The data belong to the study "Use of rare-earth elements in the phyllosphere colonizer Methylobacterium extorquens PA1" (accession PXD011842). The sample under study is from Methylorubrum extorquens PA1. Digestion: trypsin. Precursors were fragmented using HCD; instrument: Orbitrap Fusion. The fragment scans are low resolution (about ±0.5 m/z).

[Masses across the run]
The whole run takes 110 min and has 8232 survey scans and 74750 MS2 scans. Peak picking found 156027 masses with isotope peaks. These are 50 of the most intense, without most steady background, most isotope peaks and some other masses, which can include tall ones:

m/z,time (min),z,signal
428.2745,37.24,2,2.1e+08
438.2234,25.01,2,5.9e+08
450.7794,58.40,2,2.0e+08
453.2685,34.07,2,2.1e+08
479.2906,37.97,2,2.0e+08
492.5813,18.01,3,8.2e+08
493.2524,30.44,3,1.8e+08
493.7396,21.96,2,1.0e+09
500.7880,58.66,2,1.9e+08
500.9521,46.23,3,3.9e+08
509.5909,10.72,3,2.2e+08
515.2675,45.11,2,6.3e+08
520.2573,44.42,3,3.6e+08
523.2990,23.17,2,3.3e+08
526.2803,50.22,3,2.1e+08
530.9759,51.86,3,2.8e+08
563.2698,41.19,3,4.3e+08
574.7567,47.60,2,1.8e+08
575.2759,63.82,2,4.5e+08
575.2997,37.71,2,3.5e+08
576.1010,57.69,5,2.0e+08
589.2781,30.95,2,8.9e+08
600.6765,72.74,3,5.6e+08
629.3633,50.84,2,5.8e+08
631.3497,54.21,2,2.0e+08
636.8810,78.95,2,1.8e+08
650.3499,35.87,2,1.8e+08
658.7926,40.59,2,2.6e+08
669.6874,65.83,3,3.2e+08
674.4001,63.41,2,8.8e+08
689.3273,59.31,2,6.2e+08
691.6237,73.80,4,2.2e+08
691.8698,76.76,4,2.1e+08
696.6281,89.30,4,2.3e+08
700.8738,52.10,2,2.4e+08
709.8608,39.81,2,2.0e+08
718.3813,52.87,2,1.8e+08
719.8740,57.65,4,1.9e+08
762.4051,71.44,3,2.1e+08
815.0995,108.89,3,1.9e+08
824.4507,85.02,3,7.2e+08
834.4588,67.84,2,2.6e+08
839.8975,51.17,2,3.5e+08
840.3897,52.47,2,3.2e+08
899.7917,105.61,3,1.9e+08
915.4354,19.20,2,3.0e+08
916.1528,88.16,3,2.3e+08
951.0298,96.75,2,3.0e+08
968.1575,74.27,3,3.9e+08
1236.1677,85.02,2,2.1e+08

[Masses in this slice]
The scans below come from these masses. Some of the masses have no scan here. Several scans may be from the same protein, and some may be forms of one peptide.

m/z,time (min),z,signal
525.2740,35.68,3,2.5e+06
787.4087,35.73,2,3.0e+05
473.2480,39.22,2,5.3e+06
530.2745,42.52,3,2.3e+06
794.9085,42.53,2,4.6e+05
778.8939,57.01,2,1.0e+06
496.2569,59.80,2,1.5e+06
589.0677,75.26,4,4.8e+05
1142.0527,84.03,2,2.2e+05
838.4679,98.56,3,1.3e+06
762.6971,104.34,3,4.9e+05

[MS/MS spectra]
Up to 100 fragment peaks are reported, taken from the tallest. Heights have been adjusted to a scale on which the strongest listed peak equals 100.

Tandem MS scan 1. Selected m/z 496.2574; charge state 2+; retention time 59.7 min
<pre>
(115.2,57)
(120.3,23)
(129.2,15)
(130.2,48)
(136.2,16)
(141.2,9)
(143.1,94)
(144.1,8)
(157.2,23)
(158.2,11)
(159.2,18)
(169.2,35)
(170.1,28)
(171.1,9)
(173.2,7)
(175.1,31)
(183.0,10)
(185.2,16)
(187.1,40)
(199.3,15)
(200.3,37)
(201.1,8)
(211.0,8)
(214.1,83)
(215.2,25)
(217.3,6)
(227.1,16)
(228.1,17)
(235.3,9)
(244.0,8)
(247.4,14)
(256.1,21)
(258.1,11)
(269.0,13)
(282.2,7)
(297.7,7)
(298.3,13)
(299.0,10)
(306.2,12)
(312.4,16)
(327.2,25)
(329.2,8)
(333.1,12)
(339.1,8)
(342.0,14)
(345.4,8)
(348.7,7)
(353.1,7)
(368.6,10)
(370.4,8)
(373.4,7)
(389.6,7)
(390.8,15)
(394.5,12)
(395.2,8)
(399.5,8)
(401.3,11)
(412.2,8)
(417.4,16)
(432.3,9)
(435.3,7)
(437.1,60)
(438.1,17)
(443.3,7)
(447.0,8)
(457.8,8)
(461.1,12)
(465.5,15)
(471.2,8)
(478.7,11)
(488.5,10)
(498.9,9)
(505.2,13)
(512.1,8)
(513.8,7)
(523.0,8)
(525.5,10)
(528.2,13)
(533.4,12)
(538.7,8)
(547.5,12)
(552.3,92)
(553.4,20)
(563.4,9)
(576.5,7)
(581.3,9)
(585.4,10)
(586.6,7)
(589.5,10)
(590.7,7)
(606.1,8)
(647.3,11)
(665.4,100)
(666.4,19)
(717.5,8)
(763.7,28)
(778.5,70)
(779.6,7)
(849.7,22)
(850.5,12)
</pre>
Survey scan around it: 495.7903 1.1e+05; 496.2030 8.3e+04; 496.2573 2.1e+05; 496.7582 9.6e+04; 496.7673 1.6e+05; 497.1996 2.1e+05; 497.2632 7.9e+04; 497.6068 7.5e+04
Peak assignments:
y1	175.1
y2	306.2
y3	437.1
y4	552.3
y5	665.4
y6	778.5
b2	143.1
b3	214.1
b4	327.2
y1-18	157.2
a2	115.2
y3 13C	438.1
y4 13C	553.4
y5 13C	666.4
y6 13C	779.6
Call: AAALIDMMR (confident, 99%)

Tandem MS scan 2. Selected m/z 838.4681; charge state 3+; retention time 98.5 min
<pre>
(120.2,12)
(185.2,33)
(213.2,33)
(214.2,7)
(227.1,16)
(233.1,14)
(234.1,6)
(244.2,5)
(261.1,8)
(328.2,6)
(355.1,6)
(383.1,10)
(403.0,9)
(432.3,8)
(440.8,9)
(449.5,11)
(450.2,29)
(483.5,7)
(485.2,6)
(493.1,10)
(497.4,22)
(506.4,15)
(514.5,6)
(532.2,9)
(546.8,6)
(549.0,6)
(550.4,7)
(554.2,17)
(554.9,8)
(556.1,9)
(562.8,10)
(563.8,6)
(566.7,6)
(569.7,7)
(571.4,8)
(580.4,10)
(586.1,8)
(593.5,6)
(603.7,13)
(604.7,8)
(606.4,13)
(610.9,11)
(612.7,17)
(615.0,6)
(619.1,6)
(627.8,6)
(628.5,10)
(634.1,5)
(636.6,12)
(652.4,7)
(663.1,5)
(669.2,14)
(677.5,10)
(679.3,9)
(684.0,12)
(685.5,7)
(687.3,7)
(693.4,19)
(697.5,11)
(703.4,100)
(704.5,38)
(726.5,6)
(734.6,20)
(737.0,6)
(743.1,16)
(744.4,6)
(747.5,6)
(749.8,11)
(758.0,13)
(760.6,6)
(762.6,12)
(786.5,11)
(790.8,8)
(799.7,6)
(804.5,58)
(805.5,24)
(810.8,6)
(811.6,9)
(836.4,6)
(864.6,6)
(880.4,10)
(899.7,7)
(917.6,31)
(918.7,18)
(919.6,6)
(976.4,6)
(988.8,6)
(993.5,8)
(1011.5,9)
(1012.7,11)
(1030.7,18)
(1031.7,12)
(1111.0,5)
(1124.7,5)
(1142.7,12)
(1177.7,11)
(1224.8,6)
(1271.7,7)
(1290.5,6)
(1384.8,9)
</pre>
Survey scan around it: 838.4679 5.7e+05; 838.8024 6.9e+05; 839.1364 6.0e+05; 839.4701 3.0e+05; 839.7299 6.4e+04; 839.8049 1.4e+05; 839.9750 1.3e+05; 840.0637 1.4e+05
Peak assignments:
y4	450.2
y6	606.4
y7	703.4
y8	804.5
y8(2+)	403.0
y9	917.6
y10	1030.7
y11	1177.7
b2	213.2
b10(2+)	556.1
b11(2+)	612.7
b12(2+)	669.2
y4-18	432.3
y8-18	786.5
y11-18(2+)	580.4
b5-17	550.4
a2	185.2
immonium F	120.2
y7 13C	704.5
y8 13C	805.5
y9 13C	918.7
y10 13C	1031.7
Call: IVPEKNDLNSLLFLLTPGVESSK (confident, 99%)

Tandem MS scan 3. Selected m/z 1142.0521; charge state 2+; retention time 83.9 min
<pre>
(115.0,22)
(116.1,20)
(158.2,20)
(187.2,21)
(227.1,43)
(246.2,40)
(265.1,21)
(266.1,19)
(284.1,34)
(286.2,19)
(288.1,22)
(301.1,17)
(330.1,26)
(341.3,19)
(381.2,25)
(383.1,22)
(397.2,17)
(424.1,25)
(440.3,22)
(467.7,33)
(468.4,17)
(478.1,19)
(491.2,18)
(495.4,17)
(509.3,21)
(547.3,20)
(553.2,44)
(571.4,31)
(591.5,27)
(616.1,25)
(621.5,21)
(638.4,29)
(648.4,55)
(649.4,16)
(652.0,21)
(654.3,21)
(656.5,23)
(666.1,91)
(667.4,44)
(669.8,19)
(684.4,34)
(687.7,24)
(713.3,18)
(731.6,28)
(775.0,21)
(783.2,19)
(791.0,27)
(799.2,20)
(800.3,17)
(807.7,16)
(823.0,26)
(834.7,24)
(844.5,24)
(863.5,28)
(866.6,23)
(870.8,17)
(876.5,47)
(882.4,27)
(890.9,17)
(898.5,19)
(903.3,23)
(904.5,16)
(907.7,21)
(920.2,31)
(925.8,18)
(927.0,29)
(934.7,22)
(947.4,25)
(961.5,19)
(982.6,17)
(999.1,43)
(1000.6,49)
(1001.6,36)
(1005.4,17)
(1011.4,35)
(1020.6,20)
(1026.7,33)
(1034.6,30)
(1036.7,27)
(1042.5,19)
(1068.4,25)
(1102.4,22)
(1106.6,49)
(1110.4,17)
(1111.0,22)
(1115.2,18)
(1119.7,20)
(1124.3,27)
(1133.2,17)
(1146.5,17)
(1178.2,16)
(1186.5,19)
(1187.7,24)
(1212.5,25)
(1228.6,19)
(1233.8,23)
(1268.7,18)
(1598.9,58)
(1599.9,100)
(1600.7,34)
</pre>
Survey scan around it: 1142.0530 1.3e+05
Peak assignments:
y2	246.2
y9	903.3
y10	1000.6
y12	1186.5
y15	1598.9
b3	284.1
b4	341.3
b6	571.4
b7	684.4
y1-17	158.2
y10-18	982.6
b6-18	553.2
a7	656.5
y10 13C	1001.6
Call: GPEGTEIPWESVPTDALAADAR with an M+1 precursor (probable, 90%)

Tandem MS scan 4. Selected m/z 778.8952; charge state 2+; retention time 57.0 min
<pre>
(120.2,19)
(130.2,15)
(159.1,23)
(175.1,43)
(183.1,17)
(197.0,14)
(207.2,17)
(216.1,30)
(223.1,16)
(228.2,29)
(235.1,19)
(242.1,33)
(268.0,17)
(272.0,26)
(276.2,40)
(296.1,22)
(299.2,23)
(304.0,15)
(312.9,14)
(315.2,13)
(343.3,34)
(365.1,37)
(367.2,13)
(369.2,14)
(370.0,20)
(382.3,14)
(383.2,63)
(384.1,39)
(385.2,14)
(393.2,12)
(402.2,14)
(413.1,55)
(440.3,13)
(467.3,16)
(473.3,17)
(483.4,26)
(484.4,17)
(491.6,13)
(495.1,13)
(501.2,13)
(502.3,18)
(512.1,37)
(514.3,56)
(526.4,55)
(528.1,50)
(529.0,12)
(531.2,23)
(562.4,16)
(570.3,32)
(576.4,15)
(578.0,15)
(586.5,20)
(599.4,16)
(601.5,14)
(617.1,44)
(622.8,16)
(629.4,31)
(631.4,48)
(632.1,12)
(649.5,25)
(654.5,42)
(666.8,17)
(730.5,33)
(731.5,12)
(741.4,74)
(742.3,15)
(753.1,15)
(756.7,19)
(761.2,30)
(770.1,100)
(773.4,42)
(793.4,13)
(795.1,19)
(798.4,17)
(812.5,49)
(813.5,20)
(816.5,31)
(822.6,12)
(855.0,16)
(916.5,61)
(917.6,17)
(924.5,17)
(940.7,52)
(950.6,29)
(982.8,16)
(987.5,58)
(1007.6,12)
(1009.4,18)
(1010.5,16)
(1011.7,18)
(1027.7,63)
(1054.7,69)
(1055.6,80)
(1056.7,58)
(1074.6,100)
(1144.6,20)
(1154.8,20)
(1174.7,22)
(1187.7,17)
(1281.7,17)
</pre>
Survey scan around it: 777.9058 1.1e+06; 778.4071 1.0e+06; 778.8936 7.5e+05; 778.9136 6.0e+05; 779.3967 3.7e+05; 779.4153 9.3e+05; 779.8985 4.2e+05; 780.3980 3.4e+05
Peak assignments:
y1	175.1
y2	276.2
y3	413.1
y4	526.4
y5	654.5
y6	741.4
y7	812.5
y8	940.7
y9	1027.7
y9(2+)	514.3
y10	1174.7
y11(2+)	631.4
b3	296.1
b4	383.2
b6	617.1
b8	816.5
b11	1144.6
b12	1281.7
b2-18	207.2
b4-18	365.1
b6-18	599.4
b8-18	798.4
a5	502.3
precursor-18(2+)	770.1
immonium F	120.2
y6 13C	742.3
y7 13C	813.5
Call: (pyro)-QLASFSQASQIHTR (confident, 99%)

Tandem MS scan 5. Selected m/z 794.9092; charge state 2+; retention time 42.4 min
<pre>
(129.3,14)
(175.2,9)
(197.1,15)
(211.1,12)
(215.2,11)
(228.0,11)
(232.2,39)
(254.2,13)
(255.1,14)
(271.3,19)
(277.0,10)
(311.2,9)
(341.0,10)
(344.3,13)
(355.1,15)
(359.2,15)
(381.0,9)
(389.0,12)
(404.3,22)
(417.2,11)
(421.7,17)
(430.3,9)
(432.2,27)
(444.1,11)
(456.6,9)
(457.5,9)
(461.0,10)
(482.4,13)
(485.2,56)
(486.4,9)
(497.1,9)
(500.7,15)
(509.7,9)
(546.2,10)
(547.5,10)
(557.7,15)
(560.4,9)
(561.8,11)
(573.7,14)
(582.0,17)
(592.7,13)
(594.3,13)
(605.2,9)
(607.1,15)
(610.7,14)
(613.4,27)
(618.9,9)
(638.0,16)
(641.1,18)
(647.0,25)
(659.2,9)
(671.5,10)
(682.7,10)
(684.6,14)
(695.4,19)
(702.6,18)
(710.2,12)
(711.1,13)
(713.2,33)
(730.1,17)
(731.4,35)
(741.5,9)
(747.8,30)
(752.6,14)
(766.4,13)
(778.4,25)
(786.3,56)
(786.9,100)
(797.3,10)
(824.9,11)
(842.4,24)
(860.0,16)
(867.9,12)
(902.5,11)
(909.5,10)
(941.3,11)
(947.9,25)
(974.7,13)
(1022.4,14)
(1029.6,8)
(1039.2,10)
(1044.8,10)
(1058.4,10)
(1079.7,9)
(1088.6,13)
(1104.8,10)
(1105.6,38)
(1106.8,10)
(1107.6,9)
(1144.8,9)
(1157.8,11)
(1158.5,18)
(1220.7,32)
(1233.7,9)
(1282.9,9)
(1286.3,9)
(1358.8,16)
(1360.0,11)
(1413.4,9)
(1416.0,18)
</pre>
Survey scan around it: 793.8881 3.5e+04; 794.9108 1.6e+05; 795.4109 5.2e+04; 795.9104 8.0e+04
Peak assignments:
y1	175.2
y2	232.2
y4	432.2
y8	842.4
y8(2+)	421.7
b2	271.3
b4	485.2
b2-17	254.2
precursor-18(2+)	786.3
b4 13C	486.4
Call: NRVDYVPIAEAEGR (confident, 99%)

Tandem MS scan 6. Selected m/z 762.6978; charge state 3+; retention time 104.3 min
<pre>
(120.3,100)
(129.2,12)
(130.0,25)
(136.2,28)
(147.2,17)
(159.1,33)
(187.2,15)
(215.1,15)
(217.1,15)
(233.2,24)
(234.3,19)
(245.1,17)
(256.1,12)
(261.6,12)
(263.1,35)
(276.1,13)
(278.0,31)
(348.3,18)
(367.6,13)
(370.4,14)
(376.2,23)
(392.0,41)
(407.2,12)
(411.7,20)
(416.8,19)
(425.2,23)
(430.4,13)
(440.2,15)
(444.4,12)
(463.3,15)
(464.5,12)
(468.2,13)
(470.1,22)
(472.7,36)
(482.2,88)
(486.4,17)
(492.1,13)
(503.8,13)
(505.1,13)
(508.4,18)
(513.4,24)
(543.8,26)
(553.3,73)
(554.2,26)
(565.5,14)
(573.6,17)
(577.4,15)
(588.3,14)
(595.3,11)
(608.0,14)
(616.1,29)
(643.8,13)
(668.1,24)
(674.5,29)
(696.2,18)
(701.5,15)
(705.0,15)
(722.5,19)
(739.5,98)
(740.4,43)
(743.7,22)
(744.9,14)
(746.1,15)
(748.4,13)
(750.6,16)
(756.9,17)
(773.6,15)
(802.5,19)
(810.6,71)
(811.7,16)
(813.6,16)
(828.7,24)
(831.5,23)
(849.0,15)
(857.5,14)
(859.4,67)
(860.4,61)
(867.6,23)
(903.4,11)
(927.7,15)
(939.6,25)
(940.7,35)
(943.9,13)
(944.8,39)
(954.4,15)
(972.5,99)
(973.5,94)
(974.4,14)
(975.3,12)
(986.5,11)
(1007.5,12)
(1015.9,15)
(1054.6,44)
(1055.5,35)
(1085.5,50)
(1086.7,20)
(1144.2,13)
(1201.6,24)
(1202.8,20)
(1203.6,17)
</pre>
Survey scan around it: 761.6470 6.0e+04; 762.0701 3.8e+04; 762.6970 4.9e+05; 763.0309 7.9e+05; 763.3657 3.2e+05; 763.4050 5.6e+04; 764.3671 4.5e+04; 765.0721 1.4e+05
Peak assignments:
y1	147.2
y2	278.0
y3	425.2
y4	482.2
y5	553.3
y6	739.5
y7	810.6
y8	939.6
y9	1054.6
y10	1201.6
b6	696.2
b7	859.4
b7(2+)	430.4
b8	972.5
b9	1085.5
b11(2+)	674.5
b14(2+)	867.6
precursor-18(3+)	756.9
immonium F	120.3
immonium Y	136.2
immonium W	159.1
y5 13C	554.2
y6 13C	740.4
y7 13C	811.7
y9 13C	1055.5
b9 13C	1086.7
y10 13C	1202.8
Call: IGHLC(cam)DYILFDEAWAGFMK (confident, 99%)

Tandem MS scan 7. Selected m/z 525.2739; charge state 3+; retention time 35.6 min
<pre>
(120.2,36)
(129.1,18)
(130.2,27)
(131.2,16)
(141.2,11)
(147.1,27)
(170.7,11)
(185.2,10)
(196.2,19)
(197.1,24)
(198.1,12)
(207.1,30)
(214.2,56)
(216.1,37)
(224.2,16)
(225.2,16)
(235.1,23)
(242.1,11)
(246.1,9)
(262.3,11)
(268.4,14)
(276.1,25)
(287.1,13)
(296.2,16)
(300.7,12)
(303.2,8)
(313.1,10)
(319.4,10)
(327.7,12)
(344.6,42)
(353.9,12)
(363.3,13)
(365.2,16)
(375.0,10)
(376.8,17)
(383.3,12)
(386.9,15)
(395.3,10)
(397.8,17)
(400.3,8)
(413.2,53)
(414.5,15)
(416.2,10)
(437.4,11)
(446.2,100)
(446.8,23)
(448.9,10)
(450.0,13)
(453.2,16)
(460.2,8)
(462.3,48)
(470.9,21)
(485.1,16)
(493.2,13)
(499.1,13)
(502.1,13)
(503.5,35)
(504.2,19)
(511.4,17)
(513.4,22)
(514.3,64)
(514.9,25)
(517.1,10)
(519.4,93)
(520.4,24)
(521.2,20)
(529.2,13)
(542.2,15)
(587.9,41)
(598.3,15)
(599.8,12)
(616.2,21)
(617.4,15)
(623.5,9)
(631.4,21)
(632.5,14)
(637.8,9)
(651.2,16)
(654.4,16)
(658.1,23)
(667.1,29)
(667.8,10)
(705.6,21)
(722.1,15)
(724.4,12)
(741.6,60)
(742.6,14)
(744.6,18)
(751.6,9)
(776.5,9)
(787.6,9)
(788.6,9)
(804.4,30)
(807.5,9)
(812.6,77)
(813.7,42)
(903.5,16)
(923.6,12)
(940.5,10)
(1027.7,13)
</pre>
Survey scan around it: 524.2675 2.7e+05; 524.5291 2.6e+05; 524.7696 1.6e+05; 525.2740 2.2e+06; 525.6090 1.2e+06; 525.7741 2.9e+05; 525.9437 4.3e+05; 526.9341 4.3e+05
Relative to scan 4, this peptide measures about 17.02 Da heavier. Shared peaks include scan 4's y3, y5, y6, y7, y8, y9, y9(2+) and y11(2+). Moved by the same mass: that scan's b3 to 313.1, b4 to 400.3.
Peak assignments:
y2	276.1
y3	413.2
y5	654.4
y6	741.6
y7	812.6
y8	940.5
y8(2+)	470.9
y9	1027.7
y9(2+)	514.3
y10(2+)	587.9
y11(2+)	631.4
y12(2+)	667.1
b3	313.1
b4	400.3
b2-18	224.2
b4-17	383.3
a2	214.2
precursor-18(3+)	519.4
immonium F	120.2
y6 13C	742.6
y7 13C	813.7
Call: QLASFSQASQIHTR (confident, 99%)

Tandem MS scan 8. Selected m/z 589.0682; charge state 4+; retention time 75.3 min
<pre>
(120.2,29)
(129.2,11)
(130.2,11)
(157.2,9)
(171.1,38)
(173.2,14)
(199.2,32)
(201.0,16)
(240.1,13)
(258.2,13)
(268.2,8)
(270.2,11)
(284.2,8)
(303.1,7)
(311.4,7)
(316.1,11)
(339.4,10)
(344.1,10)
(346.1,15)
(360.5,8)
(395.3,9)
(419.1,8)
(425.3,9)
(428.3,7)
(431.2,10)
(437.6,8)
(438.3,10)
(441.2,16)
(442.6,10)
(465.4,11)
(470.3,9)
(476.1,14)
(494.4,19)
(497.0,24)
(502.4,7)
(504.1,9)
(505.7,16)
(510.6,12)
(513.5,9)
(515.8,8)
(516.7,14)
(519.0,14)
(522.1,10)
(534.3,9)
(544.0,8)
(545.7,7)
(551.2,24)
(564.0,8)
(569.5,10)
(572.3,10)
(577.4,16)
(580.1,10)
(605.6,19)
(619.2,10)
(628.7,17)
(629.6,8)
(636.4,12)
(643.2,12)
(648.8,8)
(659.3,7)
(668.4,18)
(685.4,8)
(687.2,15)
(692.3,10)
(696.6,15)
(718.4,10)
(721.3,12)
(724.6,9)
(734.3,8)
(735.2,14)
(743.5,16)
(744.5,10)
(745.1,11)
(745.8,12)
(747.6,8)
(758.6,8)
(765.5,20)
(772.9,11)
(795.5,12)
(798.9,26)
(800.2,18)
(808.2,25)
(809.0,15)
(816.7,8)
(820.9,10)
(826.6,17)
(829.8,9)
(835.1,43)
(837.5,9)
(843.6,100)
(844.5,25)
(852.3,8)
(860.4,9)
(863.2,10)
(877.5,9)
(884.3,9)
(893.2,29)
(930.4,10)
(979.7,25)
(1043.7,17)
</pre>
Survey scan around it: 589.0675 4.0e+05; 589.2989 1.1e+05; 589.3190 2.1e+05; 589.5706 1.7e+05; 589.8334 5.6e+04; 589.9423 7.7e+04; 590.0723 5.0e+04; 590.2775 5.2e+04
Peak assignments:
y7	930.4
y8	1043.7
y10(2+)	628.7
y12(2+)	743.5
y13(2+)	808.2
y15(2+)	893.2
b2	199.2
b6	569.5
y1-18	129.2
b5-18	438.3
a2	171.1
a5	428.3
y5 or b7	668.4
y14(2+) or b16(2+)	843.6
immonium F	120.2
Call: VVLGSLVAEDDLVLFDRNNHK (confident, 99%)

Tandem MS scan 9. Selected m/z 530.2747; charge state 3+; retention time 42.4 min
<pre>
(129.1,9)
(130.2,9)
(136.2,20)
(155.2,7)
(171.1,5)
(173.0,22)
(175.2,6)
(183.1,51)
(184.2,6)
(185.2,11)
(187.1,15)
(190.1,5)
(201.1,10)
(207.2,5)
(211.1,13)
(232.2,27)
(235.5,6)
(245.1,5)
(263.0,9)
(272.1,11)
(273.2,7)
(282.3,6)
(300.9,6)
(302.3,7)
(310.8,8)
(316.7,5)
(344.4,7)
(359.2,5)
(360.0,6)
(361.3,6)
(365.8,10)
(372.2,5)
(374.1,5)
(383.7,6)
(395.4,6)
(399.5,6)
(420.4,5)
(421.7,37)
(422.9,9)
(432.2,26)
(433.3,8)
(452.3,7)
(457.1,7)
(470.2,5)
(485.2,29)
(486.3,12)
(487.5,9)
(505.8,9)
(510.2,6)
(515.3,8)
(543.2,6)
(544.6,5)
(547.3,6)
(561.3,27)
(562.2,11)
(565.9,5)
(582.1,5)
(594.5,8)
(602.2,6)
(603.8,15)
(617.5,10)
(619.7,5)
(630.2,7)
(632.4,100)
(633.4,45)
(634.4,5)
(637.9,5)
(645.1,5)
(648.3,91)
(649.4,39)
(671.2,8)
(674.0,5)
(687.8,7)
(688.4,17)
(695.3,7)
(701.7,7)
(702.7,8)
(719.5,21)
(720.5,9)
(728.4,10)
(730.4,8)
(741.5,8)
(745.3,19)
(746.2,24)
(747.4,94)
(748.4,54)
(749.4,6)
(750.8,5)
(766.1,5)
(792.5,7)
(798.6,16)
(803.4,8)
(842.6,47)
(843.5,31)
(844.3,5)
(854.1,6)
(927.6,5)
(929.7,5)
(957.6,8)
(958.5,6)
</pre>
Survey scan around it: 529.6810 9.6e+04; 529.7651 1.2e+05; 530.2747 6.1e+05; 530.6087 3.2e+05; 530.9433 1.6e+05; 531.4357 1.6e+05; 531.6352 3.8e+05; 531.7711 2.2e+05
Same neutral mass as scan 5, in a different charge state and at about the same time. Shared peaks include that scan's b4, y1, y2, y4, y8 and y8(2+).
Peak assignments:
y1	175.2
y2	232.2
y3	361.3
y4	432.2
y5	561.3
y6	632.4
y7	745.3
y8	842.6
y8(2+)	421.7
b4	485.2
b5	648.3
b6	747.4
b8	957.6
b6-17	730.4
b9-18(2+)	505.8
y4 13C	433.3
b4 13C	486.3
y5 13C	562.2
y6 13C	633.4
b5 13C	649.4
b6 13C	748.4
y8 13C	843.5
b8 13C	958.5
Call: NRVDYVPIAEAEGR (confident, 99%)

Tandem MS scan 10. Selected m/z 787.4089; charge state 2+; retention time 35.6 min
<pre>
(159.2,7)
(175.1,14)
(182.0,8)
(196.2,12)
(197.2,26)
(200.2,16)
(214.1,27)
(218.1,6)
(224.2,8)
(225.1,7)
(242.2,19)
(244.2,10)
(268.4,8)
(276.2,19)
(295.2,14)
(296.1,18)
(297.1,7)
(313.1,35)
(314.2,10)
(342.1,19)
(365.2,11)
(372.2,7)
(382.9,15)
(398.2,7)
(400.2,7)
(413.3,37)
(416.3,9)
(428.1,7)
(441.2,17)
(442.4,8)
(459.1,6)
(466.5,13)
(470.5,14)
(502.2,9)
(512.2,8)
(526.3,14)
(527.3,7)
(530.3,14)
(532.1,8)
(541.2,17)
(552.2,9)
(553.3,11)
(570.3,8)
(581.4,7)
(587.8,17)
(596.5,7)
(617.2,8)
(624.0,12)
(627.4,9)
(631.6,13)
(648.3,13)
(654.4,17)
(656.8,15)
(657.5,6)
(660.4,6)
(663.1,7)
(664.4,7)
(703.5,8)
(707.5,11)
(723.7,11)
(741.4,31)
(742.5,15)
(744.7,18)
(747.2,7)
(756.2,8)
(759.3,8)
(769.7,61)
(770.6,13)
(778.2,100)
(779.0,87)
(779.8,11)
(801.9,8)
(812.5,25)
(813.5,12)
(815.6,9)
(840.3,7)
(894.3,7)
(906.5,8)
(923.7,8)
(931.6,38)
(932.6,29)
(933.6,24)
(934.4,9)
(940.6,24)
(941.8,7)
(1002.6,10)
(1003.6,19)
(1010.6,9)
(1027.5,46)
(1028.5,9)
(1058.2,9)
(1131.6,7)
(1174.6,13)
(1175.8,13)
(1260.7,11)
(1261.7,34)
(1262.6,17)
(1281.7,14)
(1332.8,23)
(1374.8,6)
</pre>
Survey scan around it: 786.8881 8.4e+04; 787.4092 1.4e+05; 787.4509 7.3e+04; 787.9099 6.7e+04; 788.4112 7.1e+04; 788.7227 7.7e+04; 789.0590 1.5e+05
Same neutral mass as scan 7, in a different charge state and at about the same time. The peaks in common include that scan's y3, y5, y6, y7, y8, y9, y10(2+) and y11(2+).
Peak assignments:
y1	175.1
y2	276.2
y3	413.3
y4	526.3
y5	654.4
y6	741.4
y7	812.5
y8	940.6
y9	1027.5
y10	1174.6
y10(2+)	587.8
y11	1261.7
y11(2+)	631.6
y12	1332.8
y13(2+)	723.7
b2	242.2
b3	313.1
b4	400.2
b2-18	224.2
b3-18	295.2
b5-17	530.3
b6-17	617.2
b12-17	1281.7
a2	214.1
a4	372.2
precursor-18(2+)	778.2
y6 13C	742.5
y7 13C	813.5
y8 13C	941.8
y9 13C	1028.5
y11 13C	1262.6
Call: QLASFSQASQIHTR (confident, 99%)

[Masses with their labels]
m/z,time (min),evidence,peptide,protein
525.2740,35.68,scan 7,QLASFSQASQIHTR,Amino acid decarboxylase (A0A1S1P1F1)
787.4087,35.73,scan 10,QLASFSQASQIHTR,Amino acid decarboxylase (A0A1S1P1F1)
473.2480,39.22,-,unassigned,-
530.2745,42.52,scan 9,NRVDYVPIAEAEGR,Amino acid decarboxylase (A0A1S1P1F1)
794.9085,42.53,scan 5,NRVDYVPIAEAEGR,Amino acid decarboxylase (A0A1S1P1F1)
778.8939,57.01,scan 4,(pyro)-QLASFSQASQIHTR,Amino acid decarboxylase (A0A1S1P1F1)
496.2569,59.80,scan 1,AAALIDMMR,Amino acid decarboxylase (A0A1S1P1F1)
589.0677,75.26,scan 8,VVLGSLVAEDDLVLFDRNNHK,Amino acid decarboxylase (A0A1S1P1F1)
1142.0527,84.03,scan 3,GPEGTEIPWESVPTDALAADAR with an M+1 precursor,Amino acid decarboxylase (A0A1S1P1F1)
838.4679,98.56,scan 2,IVPEKNDLNSLLFLLTPGVESSK,Amino acid decarboxylase (A0A1S1P1F1)
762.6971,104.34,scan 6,IGHLC(cam)DYILFDEAWAGFMK,Amino acid decarboxylase (A0A1S1P1F1)

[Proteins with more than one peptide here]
- Scans 1, 2, 3, 4, 5, 6, 7, 8, 9 and 10: 7 peptides of Amino acid decarboxylase (BK022_18620, A0A1S1P1F1, Methylorubrum extorquens). These scans cover residues 75-83, 238-258, 344-362, 394-407, 503-524, 585-607 and 694-707 of its 781 residues.